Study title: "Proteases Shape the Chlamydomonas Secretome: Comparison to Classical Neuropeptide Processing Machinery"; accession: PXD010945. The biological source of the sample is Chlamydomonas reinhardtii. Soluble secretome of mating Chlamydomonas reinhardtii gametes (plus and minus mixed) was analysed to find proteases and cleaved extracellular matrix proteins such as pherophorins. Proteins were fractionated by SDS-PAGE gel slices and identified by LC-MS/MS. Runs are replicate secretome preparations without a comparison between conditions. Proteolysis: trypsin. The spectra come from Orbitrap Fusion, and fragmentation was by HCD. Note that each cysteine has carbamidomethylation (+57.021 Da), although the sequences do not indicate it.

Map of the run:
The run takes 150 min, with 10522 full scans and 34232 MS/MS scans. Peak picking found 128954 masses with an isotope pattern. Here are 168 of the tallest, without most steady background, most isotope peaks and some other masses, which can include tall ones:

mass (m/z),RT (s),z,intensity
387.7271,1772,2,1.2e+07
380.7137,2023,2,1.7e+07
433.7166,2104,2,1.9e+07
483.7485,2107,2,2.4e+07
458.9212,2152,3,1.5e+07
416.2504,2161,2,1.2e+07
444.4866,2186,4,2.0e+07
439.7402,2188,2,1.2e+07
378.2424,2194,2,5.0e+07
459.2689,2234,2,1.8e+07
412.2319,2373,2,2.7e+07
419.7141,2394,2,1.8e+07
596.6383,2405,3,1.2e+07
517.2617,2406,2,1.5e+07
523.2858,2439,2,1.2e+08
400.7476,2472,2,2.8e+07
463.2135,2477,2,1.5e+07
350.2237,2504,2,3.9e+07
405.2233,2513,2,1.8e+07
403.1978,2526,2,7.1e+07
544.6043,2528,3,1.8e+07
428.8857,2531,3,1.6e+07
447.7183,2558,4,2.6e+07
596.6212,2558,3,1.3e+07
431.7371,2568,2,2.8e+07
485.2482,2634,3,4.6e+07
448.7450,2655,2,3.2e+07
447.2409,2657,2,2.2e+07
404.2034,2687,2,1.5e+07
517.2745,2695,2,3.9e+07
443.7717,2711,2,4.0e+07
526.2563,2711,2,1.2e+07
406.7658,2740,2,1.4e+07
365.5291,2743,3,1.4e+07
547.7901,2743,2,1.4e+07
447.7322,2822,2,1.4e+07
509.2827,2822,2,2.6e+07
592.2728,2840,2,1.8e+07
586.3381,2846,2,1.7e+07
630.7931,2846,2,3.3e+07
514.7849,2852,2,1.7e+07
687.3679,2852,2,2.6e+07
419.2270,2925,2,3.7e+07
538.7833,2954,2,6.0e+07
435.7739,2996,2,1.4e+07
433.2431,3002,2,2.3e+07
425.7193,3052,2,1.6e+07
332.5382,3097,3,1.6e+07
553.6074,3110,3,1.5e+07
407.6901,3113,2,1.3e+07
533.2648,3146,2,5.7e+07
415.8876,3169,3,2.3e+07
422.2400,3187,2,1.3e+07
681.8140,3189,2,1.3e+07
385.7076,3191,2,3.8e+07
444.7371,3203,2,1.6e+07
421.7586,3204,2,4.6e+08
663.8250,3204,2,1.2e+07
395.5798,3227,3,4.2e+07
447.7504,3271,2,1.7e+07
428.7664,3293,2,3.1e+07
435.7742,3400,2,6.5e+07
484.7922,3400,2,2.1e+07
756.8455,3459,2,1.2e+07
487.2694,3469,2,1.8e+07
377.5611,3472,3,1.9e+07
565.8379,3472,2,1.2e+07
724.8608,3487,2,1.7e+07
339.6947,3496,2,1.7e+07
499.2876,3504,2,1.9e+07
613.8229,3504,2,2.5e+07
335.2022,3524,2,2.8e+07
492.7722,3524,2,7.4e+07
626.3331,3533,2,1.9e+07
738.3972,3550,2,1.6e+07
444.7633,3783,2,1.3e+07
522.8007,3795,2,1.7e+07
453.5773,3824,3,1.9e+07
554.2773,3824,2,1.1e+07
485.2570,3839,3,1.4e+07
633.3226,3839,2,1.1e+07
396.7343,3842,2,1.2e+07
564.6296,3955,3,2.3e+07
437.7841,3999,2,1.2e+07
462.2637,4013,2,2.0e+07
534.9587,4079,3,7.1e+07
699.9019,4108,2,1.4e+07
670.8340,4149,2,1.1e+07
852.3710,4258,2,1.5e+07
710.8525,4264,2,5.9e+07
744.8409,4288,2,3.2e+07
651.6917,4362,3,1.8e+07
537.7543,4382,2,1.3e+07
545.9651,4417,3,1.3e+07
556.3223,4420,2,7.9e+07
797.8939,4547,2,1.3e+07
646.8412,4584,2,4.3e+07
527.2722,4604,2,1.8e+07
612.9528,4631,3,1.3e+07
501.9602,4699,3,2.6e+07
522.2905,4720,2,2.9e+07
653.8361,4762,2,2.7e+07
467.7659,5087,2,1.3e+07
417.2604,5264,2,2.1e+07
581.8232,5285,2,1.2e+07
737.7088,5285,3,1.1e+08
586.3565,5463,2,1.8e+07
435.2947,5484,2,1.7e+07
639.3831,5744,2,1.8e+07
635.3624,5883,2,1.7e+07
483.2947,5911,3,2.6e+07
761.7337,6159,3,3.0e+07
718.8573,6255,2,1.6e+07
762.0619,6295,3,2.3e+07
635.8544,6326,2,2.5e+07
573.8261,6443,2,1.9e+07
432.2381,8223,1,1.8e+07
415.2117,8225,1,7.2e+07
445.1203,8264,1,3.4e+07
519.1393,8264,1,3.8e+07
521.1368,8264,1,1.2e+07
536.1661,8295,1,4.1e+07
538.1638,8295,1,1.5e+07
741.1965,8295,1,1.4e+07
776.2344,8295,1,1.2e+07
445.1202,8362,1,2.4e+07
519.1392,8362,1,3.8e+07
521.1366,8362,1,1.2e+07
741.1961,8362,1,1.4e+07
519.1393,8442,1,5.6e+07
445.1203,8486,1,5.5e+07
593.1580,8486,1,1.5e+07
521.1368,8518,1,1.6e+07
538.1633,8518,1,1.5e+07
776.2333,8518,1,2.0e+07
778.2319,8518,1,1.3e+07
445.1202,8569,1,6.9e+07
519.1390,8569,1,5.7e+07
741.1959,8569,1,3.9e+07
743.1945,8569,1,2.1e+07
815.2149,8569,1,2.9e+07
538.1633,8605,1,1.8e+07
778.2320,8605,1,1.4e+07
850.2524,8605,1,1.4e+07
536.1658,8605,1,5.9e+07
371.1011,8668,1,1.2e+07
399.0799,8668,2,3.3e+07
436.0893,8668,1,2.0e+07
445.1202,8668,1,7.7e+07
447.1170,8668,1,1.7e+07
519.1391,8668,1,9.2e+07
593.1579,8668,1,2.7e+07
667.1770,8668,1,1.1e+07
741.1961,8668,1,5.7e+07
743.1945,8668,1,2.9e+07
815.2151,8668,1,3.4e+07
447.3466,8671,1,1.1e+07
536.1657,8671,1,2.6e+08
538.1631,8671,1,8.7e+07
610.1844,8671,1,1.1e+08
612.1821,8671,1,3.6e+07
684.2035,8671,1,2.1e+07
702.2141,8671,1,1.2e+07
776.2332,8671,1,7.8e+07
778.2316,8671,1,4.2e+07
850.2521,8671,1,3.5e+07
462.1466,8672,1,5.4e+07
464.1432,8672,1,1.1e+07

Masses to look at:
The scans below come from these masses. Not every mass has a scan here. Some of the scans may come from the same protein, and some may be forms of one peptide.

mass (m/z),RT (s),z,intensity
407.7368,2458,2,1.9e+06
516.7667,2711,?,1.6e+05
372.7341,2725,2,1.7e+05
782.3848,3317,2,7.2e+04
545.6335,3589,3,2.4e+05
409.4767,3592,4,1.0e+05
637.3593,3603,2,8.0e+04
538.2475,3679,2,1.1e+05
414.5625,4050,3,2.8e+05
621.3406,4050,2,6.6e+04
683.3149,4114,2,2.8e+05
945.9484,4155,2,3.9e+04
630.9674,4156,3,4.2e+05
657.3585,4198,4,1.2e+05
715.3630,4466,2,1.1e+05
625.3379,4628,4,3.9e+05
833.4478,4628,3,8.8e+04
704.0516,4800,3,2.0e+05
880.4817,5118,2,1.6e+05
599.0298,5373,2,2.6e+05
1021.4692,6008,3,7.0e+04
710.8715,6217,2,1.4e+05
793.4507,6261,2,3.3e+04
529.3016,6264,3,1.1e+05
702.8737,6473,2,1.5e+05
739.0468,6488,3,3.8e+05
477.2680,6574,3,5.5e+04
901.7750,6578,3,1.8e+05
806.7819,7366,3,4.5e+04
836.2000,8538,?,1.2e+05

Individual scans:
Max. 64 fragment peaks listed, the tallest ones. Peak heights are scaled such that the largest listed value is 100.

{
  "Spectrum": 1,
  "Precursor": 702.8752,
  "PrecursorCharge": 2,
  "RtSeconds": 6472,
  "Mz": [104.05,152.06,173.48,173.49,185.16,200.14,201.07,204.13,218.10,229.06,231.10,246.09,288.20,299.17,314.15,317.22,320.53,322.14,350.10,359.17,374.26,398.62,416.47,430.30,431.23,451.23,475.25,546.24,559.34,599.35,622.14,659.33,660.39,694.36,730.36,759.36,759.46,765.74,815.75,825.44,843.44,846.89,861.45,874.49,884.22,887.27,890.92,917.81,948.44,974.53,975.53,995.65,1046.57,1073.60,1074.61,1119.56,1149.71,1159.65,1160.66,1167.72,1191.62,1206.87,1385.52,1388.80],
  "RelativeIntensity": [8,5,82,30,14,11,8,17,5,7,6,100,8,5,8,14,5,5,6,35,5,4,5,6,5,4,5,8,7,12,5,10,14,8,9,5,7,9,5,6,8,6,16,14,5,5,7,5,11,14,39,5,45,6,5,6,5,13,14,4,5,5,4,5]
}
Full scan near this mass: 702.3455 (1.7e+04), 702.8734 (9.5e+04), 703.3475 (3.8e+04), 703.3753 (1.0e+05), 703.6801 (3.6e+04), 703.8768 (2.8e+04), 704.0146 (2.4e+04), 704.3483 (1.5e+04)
Peptide: MNIATDVTELIGK, probability 99%
From: Cysteine synthase (CHLRE_16g685550v5, A8ISA9)
Explained peaks:
y2	204.13
y3	317.22
y4	430.30
y5	559.34
y6	660.39
y7	759.46
y8	874.49
y9	975.53
y10	1046.57
y11	1159.65
b2	246.09
b3	359.17
b2-NH3	229.06
a2	218.10
parent-NH3++	694.36
internal-TE	231.10
internal-NIA	299.17
immonium M	104.05
y11 isotope	1160.66

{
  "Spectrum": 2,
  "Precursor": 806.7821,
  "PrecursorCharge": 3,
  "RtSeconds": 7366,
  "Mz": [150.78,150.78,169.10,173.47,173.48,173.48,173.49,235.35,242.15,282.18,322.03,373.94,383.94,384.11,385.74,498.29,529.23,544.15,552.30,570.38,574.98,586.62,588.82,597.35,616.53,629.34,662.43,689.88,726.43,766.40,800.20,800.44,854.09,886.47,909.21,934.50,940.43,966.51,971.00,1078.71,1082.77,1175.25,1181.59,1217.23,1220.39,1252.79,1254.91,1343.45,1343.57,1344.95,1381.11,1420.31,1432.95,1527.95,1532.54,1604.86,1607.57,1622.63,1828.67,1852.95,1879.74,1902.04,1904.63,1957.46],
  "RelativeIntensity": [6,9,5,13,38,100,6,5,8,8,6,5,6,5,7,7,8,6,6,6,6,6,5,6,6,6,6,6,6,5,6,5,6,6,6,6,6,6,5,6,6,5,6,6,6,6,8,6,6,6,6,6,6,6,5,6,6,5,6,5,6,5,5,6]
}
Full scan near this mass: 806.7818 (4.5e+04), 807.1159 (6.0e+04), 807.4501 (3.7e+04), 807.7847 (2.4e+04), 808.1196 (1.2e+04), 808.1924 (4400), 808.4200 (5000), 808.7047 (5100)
Peptide: IQGIGAGFVPAILNTTVYDEVIK, probability 60%
From: a variant or close relative of Cysteine synthase (CHLRE_16g685550v5, A8ISA9), if the peptide is right
Explained peaks:
y6	766.40
y8	966.51
y10	1181.59
b2	242.15

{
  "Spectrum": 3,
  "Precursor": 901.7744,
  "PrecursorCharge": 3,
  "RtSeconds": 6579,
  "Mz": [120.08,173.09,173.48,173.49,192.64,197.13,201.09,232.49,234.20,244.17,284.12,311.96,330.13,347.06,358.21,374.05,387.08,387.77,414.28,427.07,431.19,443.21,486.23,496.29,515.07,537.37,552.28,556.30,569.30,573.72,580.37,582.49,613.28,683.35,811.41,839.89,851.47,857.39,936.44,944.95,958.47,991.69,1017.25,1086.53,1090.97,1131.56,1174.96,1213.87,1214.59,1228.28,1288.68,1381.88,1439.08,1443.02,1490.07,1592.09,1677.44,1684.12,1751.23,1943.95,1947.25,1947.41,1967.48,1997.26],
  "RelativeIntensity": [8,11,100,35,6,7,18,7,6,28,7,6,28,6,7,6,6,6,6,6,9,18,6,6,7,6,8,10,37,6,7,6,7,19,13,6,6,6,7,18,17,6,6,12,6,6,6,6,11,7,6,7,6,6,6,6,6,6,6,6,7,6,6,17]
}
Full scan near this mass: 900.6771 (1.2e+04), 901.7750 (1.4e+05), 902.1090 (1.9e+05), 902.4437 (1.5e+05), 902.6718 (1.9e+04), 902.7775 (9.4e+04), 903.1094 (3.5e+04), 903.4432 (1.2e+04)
Peptide: AEEILASTPDAFMLQQFQNPNNPK, probability 99%
From: Cysteine synthase (CHLRE_16g685550v5, A8ISA9)
Explained peaks:
y2	244.17
y3	358.21
y5	569.30
y6	683.35
y7	811.41
y8	958.47
y9	1086.53
y10	1214.59
y16++	944.95
b2	201.09
b3	330.13
b4	443.21
b5	556.30
y5-NH3	552.28
y16-NH3++	936.44
a2	173.09
internal-PDA	284.12
internal-PDAF	431.19
immonium F	120.08

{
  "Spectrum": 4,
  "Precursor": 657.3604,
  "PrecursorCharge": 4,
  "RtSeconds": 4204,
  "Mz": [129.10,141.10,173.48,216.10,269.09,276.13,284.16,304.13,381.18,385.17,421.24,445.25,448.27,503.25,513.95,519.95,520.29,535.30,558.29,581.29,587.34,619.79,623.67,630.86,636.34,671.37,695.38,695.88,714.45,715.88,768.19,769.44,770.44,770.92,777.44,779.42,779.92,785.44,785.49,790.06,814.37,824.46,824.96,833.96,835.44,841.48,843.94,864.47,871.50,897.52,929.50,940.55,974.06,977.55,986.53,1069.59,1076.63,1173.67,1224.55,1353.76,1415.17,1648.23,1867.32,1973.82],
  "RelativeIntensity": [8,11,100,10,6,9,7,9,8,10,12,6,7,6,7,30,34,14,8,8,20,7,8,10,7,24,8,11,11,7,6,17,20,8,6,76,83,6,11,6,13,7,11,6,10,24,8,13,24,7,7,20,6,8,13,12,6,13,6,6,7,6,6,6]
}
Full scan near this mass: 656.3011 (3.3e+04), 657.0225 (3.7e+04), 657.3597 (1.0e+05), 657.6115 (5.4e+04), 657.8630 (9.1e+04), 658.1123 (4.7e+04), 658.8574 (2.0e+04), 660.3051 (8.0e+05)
Peptide: KSDVQLVAVEPAESPVLSGGKPGPHK, probability 99%
From: Cysteine synthase (CHLRE_16g685550v5, A8ISA9)
Explained peaks:
y5	535.30
y8	777.44
y9	864.47
y10	977.55
y11	1076.63
y12	1173.67
y12++	587.34
y13++	630.86
y14++	695.38
y16++	779.42
y16+++	519.95
y17++	843.94
b5	558.29
b6	671.37
b7	770.44
b8	841.48
b8++	421.24
b9	940.55
b10	1069.59
y1-H2O	129.10
y16-NH3++	770.92
internal-SPV	284.16
internal-PAES	385.17
internal-PAESPV	581.29
y16+++ isotope	520.29
y14++ isotope	695.88
y16++ isotope	779.92

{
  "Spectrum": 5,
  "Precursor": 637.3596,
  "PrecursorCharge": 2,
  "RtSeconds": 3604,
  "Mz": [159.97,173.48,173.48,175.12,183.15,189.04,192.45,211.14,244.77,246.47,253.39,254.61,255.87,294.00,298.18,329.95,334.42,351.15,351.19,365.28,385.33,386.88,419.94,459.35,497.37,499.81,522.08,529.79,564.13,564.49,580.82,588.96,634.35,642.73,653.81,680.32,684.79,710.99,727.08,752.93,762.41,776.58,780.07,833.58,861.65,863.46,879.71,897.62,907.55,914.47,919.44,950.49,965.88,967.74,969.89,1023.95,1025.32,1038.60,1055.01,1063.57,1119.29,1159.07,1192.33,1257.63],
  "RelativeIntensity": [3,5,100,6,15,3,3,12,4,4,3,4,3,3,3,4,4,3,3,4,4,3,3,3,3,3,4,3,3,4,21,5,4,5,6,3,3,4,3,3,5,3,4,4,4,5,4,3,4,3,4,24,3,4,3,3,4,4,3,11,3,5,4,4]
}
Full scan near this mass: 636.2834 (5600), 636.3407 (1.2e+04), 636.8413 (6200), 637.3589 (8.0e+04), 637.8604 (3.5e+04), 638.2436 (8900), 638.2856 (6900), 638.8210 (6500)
Peptide: LPLSTQTSASLR, probability 99%
From: ATP-dependent Clp protease ATP-binding subunit CLPT3, chloroplastic (CLPT3, A8ID95)
Explained peaks:
y1	175.12
y6	634.35
y7	762.41
y8	863.46
y9	950.49
y10	1063.57
y11++	580.82
b2	211.14
a2	183.15
internal-PLS	298.18

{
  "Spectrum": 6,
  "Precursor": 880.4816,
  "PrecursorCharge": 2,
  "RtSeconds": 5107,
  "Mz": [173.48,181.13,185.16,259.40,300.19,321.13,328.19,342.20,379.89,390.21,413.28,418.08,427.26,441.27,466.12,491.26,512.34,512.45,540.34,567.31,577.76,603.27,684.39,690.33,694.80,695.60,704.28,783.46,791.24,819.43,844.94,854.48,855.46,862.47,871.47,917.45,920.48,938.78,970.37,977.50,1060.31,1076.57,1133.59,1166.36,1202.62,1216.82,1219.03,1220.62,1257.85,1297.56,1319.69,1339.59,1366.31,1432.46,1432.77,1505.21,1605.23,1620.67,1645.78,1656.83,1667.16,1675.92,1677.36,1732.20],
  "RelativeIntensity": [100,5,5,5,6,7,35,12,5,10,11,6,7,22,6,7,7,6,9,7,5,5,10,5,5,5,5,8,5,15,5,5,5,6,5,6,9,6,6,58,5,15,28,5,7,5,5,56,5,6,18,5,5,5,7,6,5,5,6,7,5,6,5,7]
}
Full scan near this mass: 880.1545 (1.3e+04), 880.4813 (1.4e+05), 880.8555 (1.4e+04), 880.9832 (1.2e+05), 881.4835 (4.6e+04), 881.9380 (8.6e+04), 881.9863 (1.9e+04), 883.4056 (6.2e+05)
Peptide: VDILVSGVGTGGTITGTGR, probability 99%
From: Cysteine synthase (CHLRE_16g685550v5, A8ISA9)
Explained peaks:
y4	390.21
y5	491.26
y9	819.43
y10	920.48
y11	977.50
y12	1076.57
y13	1133.59
y14	1220.62
y15	1319.69
y16	1432.77
b3	328.19
b4	441.27
b5	540.34
b7	684.39
b8	783.46
y14-H2O	1202.62
a3	300.19
a4	413.28
a5	512.34
parent-H2O++	871.47
internal-DIL	342.20

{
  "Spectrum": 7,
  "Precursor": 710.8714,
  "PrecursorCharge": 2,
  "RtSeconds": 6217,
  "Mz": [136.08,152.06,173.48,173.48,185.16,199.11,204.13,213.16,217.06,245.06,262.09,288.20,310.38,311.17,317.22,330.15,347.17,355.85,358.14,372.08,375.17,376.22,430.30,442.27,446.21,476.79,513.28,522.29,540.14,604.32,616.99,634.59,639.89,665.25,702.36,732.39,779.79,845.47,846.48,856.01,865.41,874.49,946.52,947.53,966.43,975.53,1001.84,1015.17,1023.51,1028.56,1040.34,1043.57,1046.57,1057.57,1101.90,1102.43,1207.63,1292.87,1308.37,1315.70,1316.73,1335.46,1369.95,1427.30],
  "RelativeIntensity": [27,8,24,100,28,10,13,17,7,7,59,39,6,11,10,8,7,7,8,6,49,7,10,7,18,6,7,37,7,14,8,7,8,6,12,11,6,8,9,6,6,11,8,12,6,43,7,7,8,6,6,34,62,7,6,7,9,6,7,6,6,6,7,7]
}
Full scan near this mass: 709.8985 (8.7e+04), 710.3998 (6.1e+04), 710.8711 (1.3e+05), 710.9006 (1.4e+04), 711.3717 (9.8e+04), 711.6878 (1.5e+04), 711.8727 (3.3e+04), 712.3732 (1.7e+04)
Compared with scan 1, the neutral mass is about 15.99 Da heavier. The peaks in common include that scan's y2, y3, y4, y8, y9 and y10. Moved by the same mass: scan 1's b2 to 262.09, b3 to 375.17.
Peptide: M[Oxidation]NIATDVTELIGK, probability 99%
From: Cysteine synthase (CHLRE_16g685550v5, A8ISA9)
Explained peaks:
y2	204.13
y3	317.22
y4	430.30
y8	874.49
y9	975.53
y10	1046.57
b2	262.09
b3	375.17
b4	446.21
y10-H2O	1028.56
b2-NH3	245.06
b3-CH4SO	311.17
b3-NH3	358.14
a3	347.17
parent-NH3++	702.36
Probable co-eluting peptide: VLYPTLTDLDIR [z=2] - b2 213.16, y2 288.20, b3 376.22, y6 732.39, y7 845.47, y8 946.52, y9 1043.57

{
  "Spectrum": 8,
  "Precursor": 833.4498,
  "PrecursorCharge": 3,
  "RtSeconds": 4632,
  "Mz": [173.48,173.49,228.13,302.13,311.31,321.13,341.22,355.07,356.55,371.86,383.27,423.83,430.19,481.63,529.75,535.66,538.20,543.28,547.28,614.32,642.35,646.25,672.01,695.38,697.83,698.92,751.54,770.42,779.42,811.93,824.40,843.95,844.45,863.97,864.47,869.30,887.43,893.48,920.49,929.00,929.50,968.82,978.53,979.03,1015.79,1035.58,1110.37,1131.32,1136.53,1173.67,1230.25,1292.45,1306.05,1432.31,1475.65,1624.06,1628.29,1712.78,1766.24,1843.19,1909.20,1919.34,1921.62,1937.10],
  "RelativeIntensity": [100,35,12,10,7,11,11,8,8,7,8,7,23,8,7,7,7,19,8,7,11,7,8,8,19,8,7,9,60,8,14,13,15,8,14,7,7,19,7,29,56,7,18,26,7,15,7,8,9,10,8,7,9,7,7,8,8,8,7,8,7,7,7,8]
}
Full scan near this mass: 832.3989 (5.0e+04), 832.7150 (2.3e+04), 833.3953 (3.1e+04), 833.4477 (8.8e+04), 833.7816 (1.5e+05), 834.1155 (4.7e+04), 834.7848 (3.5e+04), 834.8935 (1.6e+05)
Relative to scan 4, the neutral mass is about 128.08 Da lighter. Shared peaks include scan 4's y9, y12, y14++, y16++ and y17++. Moved by the same mass: that scan's b5 to 430.19 (b4 here), b6 to 543.28 (b5 here), b7 to 642.35 (b6 here).
Peptide: SDVQLVAVEPAESPVLSGGKPGPHK, probability 90%
From: Cysteine synthase (CHLRE_16g685550v5, A8ISA9)
Explained peaks:
y9	864.47
y12	1173.67
y14++	695.38
y16++	779.42
y17++	843.95
y18++	893.48
y19++	929.00
y20++	978.53
b3	302.13
b4	430.19
b5	543.28
b6	642.35
y16-H2O++	770.42
y19-NH3++	920.49
internal-VQL	341.22
internal-LVAV	383.27
y17++ isotope	844.45
y19++ isotope	929.50
y20++ isotope	979.03

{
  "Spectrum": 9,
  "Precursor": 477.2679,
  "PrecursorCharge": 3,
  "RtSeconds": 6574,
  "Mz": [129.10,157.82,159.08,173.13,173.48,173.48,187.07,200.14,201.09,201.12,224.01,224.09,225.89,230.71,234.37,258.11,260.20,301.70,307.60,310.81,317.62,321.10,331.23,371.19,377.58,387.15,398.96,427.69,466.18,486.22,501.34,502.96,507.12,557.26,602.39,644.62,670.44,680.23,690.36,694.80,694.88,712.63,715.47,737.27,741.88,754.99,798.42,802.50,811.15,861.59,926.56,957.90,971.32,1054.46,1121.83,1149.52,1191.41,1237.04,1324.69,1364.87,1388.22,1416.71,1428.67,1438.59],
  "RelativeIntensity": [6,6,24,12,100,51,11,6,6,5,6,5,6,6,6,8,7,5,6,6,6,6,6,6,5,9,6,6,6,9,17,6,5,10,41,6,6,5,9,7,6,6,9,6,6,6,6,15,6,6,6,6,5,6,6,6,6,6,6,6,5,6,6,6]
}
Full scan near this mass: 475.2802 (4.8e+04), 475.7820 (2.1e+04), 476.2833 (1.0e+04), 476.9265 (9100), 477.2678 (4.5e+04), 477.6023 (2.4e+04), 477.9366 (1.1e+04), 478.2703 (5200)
Peptide: DAAEVAASLTGLALK, probability 99%
From: protein-serine/threonine phosphatase (CHLRE_04g218150v5, A0A2K3DU16)
Explained peaks:
y2	260.20
y3	331.23
y5	501.34
y6	602.39
y6++	301.70
y7	715.47
y8	802.50
b2	187.07
b3	258.11
b4	387.15
b5	486.22
b6	557.26
y1-H2O	129.10
y10-H2O	926.56
a2	159.08
internal-AAEV	371.19

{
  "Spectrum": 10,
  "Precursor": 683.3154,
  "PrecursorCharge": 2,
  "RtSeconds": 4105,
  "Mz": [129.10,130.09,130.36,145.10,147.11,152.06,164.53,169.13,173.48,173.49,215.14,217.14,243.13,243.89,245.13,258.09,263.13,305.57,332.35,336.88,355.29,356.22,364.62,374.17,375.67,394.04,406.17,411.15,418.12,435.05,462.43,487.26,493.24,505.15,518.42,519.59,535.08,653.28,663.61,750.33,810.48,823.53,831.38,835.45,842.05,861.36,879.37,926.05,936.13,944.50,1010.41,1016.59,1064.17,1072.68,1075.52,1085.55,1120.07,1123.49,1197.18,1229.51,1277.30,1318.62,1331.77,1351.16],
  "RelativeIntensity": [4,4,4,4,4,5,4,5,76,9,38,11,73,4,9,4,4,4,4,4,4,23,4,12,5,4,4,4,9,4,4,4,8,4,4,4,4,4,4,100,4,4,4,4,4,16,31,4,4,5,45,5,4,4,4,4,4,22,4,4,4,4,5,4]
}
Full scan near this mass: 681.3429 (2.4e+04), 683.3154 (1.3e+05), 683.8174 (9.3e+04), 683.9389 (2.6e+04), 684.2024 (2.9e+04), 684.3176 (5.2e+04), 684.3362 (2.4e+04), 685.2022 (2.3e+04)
Peptide: LEIMEPCCSVK, probability 99%
From: Cysteine synthase (CHLRE_16g685550v5, A8ISA9)
Explained peaks:
y1	147.11
y4	493.24
y5	653.28
y6	750.33
y6++	375.67
y7	879.37
y8	1010.41
y9	1123.49
b2	243.13
b3	356.22
b4	487.26
y1-H2O	129.10
y1-NH3	130.09
y7-H2O	861.36
a2	215.14
internal-IM-CO	217.14
internal-IM	245.13
internal-PC	258.09
internal-EIM	374.17
internal-PCC	418.12
internal-PCCS	505.15

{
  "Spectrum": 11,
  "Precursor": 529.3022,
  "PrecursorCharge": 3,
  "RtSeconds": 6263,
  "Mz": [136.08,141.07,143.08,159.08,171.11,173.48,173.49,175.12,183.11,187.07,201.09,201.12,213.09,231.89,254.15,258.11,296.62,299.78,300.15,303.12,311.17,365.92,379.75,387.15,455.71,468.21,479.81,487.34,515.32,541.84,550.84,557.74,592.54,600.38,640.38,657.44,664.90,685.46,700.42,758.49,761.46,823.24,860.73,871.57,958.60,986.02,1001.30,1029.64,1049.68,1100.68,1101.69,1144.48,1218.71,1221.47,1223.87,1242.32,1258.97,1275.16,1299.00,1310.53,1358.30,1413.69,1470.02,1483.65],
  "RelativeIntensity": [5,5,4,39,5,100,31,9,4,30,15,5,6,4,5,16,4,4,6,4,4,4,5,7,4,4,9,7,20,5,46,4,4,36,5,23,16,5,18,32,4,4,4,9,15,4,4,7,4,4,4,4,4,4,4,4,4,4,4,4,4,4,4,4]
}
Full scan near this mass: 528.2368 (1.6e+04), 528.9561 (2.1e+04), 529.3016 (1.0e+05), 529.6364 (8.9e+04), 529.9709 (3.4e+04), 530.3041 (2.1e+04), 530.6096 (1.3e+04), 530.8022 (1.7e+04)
Against scan 9, the neutral mass is about 156.10 Da heavier. Shared peaks include scan 9's b2, b3 and b4. Shifted by that mass, divided by the ion's charge: scan 9's y3 to 487.34 (y4 here), y5 to 657.44 (y6 here), y6 to 758.49 (y7 here), y6++ to 379.75 (y7++ here), y7 to 871.57 (y8 here).
Peptide: DAAEVAASLTGLALKR, probability 99%
From: protein-serine/threonine phosphatase (CHLRE_04g218150v5, A0A2K3DU16)
Explained peaks:
y1	175.12
y4	487.34
y6	657.44
y7	758.49
y7++	379.75
y8	871.57
y9	958.60
y9++	479.81
y10	1029.64
y10++	515.32
y11	1100.68
y11++	550.84
y12++	600.38
y13++	664.90
y14++	700.42
b2	187.07
b3	258.11
b4	387.15
y11-H2O++	541.84
b5-H2O	468.21
a2	159.08
internal-AA	143.08
internal-VA	171.11
internal-SL-H2O	183.11
internal-AE	201.09
internal-SL	201.12
internal-AEV	300.15
y11 isotope	1101.69

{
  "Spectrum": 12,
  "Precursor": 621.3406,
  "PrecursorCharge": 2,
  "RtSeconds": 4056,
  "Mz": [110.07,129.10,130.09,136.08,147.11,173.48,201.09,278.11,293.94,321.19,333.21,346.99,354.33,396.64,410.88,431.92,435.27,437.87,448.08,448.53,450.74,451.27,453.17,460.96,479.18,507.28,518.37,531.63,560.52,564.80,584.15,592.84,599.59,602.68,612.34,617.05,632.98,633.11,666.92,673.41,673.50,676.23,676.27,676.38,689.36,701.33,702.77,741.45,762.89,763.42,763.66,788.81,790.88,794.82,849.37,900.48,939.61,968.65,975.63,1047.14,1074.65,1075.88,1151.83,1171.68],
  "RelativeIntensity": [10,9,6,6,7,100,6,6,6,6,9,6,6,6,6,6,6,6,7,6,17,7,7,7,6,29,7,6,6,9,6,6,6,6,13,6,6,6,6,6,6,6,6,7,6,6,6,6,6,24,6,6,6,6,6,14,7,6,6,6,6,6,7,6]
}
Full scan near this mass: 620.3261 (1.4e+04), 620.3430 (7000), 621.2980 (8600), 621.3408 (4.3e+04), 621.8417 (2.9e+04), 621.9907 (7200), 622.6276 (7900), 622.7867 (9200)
Peptide: LDLHSTIESVK, probability 99%
From: CAP-Gly domain-containing protein (CHLRE_15g636300v5, A0A2K3CWG9)
Explained peaks:
y1	147.11
y3	333.21
y6	676.38
y7	763.42
y8	900.48
y8++	450.74
y9++	507.28
y10++	564.80
y1-H2O	129.10
y1-NH3	130.09
parent-H2O++	612.34
immonium H	110.07

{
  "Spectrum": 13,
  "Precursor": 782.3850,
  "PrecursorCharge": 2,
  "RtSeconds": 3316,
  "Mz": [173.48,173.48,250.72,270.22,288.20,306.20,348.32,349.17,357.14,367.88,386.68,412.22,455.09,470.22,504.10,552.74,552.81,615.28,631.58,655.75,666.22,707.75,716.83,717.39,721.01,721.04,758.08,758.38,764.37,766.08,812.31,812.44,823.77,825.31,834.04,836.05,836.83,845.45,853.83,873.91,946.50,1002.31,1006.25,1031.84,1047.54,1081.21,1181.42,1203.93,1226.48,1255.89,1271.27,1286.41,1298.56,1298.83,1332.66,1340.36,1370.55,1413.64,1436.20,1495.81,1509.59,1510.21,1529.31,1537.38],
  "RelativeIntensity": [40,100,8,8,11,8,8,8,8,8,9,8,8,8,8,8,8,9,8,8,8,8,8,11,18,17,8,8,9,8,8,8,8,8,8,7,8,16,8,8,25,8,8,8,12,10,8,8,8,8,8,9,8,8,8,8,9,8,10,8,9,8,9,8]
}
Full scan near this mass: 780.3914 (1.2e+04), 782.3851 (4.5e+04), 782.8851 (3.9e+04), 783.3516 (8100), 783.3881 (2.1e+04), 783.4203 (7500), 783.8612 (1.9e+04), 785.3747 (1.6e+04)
Peptide: SGVSDATTGAGAVSDIR, probability 90%
From: procollagen-proline 4-dioxygenase (CHLRE_08g369300v5, A0A2K3DH53)
Explained peaks:
y2	288.20
y7	717.39
y9	845.45
y10	946.50
y11	1047.54

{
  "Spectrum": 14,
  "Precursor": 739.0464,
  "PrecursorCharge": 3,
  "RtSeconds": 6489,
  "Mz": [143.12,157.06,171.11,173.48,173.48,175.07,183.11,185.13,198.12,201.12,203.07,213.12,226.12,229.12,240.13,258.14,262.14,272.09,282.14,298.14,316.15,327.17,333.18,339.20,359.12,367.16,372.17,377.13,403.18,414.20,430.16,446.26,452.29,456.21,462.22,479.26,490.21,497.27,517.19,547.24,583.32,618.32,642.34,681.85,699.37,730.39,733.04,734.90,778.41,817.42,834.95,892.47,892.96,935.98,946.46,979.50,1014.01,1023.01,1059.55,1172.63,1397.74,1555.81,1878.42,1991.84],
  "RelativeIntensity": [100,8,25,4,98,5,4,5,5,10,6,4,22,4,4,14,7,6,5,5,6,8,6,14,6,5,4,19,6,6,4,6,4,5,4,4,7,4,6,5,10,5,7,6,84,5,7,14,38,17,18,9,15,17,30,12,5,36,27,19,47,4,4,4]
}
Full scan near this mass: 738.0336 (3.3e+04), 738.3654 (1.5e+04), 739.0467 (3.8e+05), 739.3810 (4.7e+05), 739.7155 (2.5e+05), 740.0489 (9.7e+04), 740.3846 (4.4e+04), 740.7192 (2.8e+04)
Peptide: GISSSDISAPQLIESFHLADK, probability 99%
From: protein-serine/threonine phosphatase (CHLRE_04g218150v5, A0A2K3DU16)
Explained peaks:
y2	262.14
y3	333.18
y4	446.26
y5	583.32
y6	730.39
y7	817.42
y8	946.46
y9	1059.55
y10	1172.63
y12	1397.74
y12++	699.37
y13++	734.90
y14	1555.81
y14++	778.41
y15++	834.95
y16++	892.47
y17++	935.98
y18++	979.50
y19++	1023.01
b2	171.11
b3	258.14
b6	547.24
y3-NH3	316.15
y11-NH3++	642.34
y19-H2O++	1014.01
b3-H2O	240.13
b4-H2O	327.17
b5-H2O	414.20
a2	143.12
parent-H2O+++	733.04
internal-SS-H2O	157.06
internal-SS	175.07
internal-IS-H2O	183.11
internal-LA	185.13
internal-PQ-CO	198.12
internal-IS	201.12
internal-SD	203.07
internal-PQ	226.12
internal-DI	229.12
internal-PQL	339.20
internal-SFH	372.17
internal-SSSD	377.13
internal-SSDI	403.18
internal-PQLI	452.29
y16++ isotope	892.96

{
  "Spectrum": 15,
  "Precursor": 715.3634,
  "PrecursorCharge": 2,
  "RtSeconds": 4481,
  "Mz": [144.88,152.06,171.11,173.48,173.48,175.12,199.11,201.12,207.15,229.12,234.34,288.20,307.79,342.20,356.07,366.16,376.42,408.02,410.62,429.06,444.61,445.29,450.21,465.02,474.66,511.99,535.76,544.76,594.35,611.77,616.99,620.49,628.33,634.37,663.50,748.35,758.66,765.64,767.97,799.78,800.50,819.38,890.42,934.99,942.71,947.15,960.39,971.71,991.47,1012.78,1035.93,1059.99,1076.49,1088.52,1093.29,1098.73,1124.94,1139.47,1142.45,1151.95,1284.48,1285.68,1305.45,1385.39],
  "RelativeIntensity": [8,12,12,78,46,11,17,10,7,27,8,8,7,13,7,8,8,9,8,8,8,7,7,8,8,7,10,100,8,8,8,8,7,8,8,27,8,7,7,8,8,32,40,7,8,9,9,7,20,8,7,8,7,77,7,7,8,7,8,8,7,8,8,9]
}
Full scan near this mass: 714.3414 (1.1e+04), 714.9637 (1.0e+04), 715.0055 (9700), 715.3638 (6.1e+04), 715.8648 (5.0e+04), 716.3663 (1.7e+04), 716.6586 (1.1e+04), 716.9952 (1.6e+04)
Peptide: IDIPTAASEDELR, probability 99%
From: Uncharacterized protein (CHLRE_11g468300v5, A8JC30)
Explained peaks:
y1	175.12
y2	288.20
y6	748.35
y7	819.38
y8	890.42
y9	991.47
y10	1088.52
y10++	544.76
b2	229.12
b3	342.20
y6-NH3++	366.16
y10-H2O++	535.76
a2	201.12
internal-PT-CO	171.11
internal-PT	199.11

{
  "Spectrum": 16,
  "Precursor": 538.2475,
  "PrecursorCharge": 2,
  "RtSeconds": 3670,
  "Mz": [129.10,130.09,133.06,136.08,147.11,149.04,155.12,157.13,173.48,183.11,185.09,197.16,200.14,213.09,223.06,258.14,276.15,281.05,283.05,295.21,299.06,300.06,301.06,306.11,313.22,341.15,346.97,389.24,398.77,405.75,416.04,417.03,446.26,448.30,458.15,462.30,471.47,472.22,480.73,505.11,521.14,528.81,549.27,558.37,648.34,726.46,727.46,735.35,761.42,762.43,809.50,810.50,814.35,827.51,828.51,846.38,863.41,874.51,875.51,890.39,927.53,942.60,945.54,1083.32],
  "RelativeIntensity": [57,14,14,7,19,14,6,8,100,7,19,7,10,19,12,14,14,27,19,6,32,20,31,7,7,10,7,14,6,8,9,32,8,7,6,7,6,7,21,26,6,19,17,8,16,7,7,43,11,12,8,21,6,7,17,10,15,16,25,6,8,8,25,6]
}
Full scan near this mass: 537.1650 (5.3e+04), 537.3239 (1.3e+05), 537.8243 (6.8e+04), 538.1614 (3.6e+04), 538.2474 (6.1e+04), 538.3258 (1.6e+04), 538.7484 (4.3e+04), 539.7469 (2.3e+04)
Peptide: DPQWCLEK, probability 99%
From: CAP-Gly domain-containing protein (CHLRE_15g636300v5, A0A2K3CWG9)
Explained peaks:
y1	147.11
y2	276.15
y3	389.24
y4	549.27
y5	735.35
y6	863.41
y7++	480.73
b2	213.09
b3	341.15
y1-H2O	129.10
y1-NH3	130.09
y2-H2O	258.14
y6-NH3	846.38
y7-NH3++	472.22
a2	185.09
internal-PQWCLE	814.35

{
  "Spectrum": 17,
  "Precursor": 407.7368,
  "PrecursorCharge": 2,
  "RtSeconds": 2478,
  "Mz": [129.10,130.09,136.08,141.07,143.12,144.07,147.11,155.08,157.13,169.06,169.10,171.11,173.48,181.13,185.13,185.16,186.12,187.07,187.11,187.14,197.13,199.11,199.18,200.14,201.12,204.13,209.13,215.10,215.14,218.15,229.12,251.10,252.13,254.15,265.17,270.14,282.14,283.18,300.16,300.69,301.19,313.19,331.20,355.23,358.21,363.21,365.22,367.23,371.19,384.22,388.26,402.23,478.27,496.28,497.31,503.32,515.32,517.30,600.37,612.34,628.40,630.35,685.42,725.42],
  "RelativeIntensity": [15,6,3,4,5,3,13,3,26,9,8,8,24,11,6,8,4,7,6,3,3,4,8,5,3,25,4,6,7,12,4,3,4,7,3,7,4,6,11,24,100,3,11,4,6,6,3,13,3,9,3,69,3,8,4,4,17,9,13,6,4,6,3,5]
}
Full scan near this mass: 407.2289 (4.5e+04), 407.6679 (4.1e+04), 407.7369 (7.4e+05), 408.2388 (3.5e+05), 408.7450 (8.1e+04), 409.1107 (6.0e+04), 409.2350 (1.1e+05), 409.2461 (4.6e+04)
Peptide: EGLITPGK, probability 99%
From: Cysteine synthase (CHLRE_16g685550v5, A8ISA9)
Explained peaks:
y1	147.11
y2	204.13
y3	301.19
y4	402.23
y5	515.32
y6	628.40
y7	685.42
b2	187.07
b3	300.16
y1-H2O	129.10
y1-NH3	130.09
y2-H2O	186.12
y2-NH3	187.11
y3-H2O	283.18
y4-H2O	384.22
y5-H2O	497.31
b2-H2O	169.06
b3-H2O	282.14
b5-H2O	496.28
internal-GL-CO	143.12
internal-PG	155.08
internal-GL	171.11
internal-IT-CO	187.14
internal-IT-H2O	197.13
internal-TP	199.11
internal-IT	215.14

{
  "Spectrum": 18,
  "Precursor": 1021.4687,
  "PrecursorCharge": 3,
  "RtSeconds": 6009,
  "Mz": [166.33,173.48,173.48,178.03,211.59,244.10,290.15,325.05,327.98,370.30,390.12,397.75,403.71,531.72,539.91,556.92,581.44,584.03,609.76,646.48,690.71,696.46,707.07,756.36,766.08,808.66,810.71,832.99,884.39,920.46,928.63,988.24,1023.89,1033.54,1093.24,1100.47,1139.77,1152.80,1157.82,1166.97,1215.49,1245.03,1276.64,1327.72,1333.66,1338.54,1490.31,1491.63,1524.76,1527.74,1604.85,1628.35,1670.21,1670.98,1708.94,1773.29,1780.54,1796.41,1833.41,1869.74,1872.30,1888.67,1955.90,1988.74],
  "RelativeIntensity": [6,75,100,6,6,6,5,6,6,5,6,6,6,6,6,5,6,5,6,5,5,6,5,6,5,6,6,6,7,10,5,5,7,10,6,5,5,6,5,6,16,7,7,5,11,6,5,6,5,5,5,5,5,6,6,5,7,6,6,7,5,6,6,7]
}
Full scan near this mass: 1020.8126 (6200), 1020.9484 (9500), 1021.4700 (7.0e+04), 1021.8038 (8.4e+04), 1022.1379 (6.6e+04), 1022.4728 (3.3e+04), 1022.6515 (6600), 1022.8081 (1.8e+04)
Peptide: DGCTLHVTDTDPTSASAGGWLEDTSLVEK, probability 90%
From: CAP-Gly domain-containing protein (CHLRE_15g636300v5, A0A2K3CWG9)
Explained peaks:
y8	920.46
y9	1033.54
y11	1276.64
y12	1333.66
b8	884.39
b10	1100.47
b11	1215.49

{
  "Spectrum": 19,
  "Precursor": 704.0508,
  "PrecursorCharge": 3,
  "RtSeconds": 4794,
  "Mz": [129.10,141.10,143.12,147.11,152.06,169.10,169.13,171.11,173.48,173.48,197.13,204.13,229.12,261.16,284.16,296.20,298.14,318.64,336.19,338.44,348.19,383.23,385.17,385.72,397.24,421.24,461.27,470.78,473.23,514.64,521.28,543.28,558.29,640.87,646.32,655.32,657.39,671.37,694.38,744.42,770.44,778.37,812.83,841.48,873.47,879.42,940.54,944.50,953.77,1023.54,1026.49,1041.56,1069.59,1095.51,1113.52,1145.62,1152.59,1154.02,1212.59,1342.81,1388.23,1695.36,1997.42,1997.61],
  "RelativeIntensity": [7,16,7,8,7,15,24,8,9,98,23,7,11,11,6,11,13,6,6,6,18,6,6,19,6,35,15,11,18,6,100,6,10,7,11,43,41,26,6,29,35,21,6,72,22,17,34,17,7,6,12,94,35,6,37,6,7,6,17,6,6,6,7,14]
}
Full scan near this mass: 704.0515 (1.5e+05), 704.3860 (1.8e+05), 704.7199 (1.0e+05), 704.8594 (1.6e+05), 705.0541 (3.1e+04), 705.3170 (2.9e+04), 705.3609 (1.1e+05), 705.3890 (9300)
Against scan 4, the neutral mass is about 516.28 Da lighter. The peaks in common include scan 4's b5, b6, b7, b8, b8++, b9 and b10. Moved by the same mass, divided by the ion's charge: scan 4's y8 to 261.16 (y3 here), y9 to 348.19 (y4 here), y10 to 461.27 (y5 here), y12 to 657.39 (y7 here), y16++ to 521.28 (y11++ here).
Peptide: KSDVQLVAVEPAESPVLSGGK, probability 99%
From: Cysteine synthase (CHLRE_16g685550v5, A8ISA9)
Explained peaks:
y1	147.11
y2	204.13
y3	261.16
y4	348.19
y5	461.27
y7	657.39
y8	744.42
y9	873.47
y10	944.50
y11	1041.56
y11++	521.28
b5	558.29
b6	671.37
b6++	336.19
b7	770.44
b7++	385.72
b8	841.48
b8++	421.24
b9	940.54
b9++	470.78
b10	1069.59
y1-H2O	129.10
y11-H2O	1023.54
y12-H2O	1152.59
internal-PA-CO	141.10
internal-VA-CO	143.12
internal-PA	169.10
internal-PV-CO	169.13
internal-VA	171.11
internal-PV	197.13
internal-VE	229.12
internal-SPV	284.16
internal-EPA	298.14
internal-PAES	385.17
internal-SPVL	397.24

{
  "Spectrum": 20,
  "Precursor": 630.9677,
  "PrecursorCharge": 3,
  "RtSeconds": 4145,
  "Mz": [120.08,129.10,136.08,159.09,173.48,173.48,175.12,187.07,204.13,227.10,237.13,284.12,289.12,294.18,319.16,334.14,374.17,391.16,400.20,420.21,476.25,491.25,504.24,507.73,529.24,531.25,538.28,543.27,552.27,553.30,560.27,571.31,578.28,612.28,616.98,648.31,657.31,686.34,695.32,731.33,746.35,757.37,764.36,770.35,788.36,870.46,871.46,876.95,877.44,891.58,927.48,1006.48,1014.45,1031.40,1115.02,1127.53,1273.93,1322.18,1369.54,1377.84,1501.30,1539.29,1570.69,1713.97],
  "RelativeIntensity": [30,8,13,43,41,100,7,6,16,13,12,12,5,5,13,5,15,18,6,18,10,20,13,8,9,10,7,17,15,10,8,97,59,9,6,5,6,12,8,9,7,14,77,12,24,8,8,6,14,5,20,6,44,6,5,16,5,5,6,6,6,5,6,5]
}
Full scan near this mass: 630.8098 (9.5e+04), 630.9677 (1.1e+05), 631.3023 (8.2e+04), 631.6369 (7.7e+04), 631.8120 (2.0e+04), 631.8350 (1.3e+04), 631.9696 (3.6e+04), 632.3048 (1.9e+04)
Peptide: VHYETTGPEIWSATDGK, probability 99%
From: Cysteine synthase (CHLRE_16g685550v5, A8ISA9)
Explained peaks:
y2	204.13
y3	319.16
y4	420.21
y5	491.25
y6	578.28
y7	764.36
y8	877.44
y9	1006.48
y10++	552.27
y14++	746.35
b2	237.13
b3	400.20
b4	529.24
b6	731.33
b7	788.36
b9	1014.45
b9++	507.73
b10	1127.53
b11++	657.31
y1-H2O	129.10
y6-H2O	560.27
y7-NH3++	374.17
y10-H2O++	543.27
b5-H2O	612.28
b7-H2O	770.35
b11-H2O++	648.31
internal-PE	227.10
internal-GPE	284.12
immonium Y	136.08
immonium W	159.09
Probable co-eluting peptide: DAFGLADPPTEK [z=2] - b2 187.07, b3 334.14, b4 391.16, b5 504.24, y5 571.31, y6 686.34, y7 757.37, y8 870.46, y9 927.48

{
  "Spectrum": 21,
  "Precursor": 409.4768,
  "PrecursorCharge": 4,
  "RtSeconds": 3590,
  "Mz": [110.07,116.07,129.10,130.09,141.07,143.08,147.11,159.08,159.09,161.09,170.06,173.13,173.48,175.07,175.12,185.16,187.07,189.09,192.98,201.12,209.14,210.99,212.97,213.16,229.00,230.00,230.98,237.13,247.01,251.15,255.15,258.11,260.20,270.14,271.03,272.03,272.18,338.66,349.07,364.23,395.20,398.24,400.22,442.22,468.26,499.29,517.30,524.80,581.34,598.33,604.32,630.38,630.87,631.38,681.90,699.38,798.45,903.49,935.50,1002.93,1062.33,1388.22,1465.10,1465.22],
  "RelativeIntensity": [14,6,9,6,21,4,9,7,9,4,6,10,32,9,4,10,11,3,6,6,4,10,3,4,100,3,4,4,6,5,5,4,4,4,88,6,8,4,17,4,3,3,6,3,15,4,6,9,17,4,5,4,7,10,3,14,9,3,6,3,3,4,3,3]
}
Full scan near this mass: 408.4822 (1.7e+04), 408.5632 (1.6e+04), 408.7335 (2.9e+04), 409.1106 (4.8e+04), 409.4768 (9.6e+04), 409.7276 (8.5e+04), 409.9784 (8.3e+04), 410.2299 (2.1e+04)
Peptide: ADSTVLLHVTHSNLK, probability 99%
From: CAP-Gly domain-containing protein (CHLRE_15g636300v5, A0A2K3CWG9)
Explained peaks:
y1	147.11
y2	260.20
y5	598.33
y6	699.38
y7	798.45
y8	935.50
y8++	468.26
y9++	524.80
y10++	581.34
y11++	630.87
b2	187.07
y1-H2O	129.10
y1-NH3	130.09
a2	159.08
internal-LLH	364.23
immonium H	110.07
y11++ isotope	631.38

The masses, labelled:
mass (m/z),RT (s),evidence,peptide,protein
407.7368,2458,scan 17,EGLITPGK,Cysteine synthase (A8ISA9)
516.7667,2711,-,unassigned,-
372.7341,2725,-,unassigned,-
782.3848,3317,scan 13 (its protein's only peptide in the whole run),SGVSDATTGAGAVSDIR,procollagen-proline 4-dioxygenase (A0A2K3DH53) (rests on one peptide)
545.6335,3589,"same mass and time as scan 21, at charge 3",ADSTVLLHVTHSNLK,CAP-Gly domain-containing protein (A0A2K3CWG9)
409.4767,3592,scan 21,ADSTVLLHVTHSNLK,CAP-Gly domain-containing protein (A0A2K3CWG9)
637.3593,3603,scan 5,LPLSTQTSASLR,CLPT3
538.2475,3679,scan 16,DPQWCLEK,CAP-Gly domain-containing protein (A0A2K3CWG9)
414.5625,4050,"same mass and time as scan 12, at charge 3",LDLHSTIESVK,CAP-Gly domain-containing protein (A0A2K3CWG9)
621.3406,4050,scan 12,LDLHSTIESVK,CAP-Gly domain-containing protein (A0A2K3CWG9)
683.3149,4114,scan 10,LEIMEPCCSVK,Cysteine synthase (A8ISA9)
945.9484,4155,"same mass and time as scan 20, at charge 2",VHYETTGPEIWSATDGK,Cysteine synthase (A8ISA9)
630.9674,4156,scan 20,VHYETTGPEIWSATDGK,Cysteine synthase (A8ISA9)
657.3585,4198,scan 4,KSDVQLVAVEPAESPVLSGGKPGPHK,Cysteine synthase (A8ISA9)
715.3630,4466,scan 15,IDIPTAASEDELR,Uncharacterized protein (A8JC30)
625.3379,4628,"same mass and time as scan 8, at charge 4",SDVQLVAVEPAESPVLSGGKPGPHK,Cysteine synthase (A8ISA9)
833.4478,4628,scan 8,SDVQLVAVEPAESPVLSGGKPGPHK,Cysteine synthase (A8ISA9)
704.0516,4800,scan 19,KSDVQLVAVEPAESPVLSGGK,Cysteine synthase (A8ISA9)
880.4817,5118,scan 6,VDILVSGVGTGGTITGTGR,Cysteine synthase (A8ISA9)
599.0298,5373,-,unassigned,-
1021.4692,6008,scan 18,DGCTLHVTDTDPTSASAGGWLEDTSLVEK,CAP-Gly domain-containing protein (A0A2K3CWG9)
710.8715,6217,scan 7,M[Oxidation]NIATDVTELIGK,Cysteine synthase (A8ISA9)
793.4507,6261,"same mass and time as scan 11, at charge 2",DAAEVAASLTGLALKR,protein-serine/threonine phosphatase (A0A2K3DU16)
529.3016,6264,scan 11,DAAEVAASLTGLALKR,protein-serine/threonine phosphatase (A0A2K3DU16)
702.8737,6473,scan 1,MNIATDVTELIGK,Cysteine synthase (A8ISA9)
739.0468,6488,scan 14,GISSSDISAPQLIESFHLADK,protein-serine/threonine phosphatase (A0A2K3DU16)
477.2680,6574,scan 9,DAAEVAASLTGLALK,protein-serine/threonine phosphatase (A0A2K3DU16)
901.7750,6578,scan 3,AEEILASTPDAFMLQQFQNPNNPK,Cysteine synthase (A8ISA9)
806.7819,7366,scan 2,IQGIGAGFVPAILNTTVYDEVIK (uncertain),"a variant or close relative of Cysteine synthase (A8ISA9), if the peptide is right"
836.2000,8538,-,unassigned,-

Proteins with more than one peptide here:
- Scans 1, 3, 4, 6, 7, 8, 10, 17, 19 and 20: 9 peptides of Cysteine synthase (CHLRE_16g685550v5, A8ISA9). These scans cover residues 38-50, 71-81, 95-102, 167-226 and 232-257 of its 359 residues. Scan 2 may belong here too.
- Scans 9, 11 and 14: 3 peptides of protein-serine/threonine phosphatase (CHLRE_04g218150v5, A0A2K3DU16). These scans cover residues 177-197 and 376-391 of its 436 residues.
- Scans 12, 16, 18 and 21: 4 peptides of CAP-Gly domain-containing protein (CHLRE_15g636300v5, A0A2K3CWG9). These scans cover residues 29-43, 51-61, 104-132 and 158-165 of its 289 residues.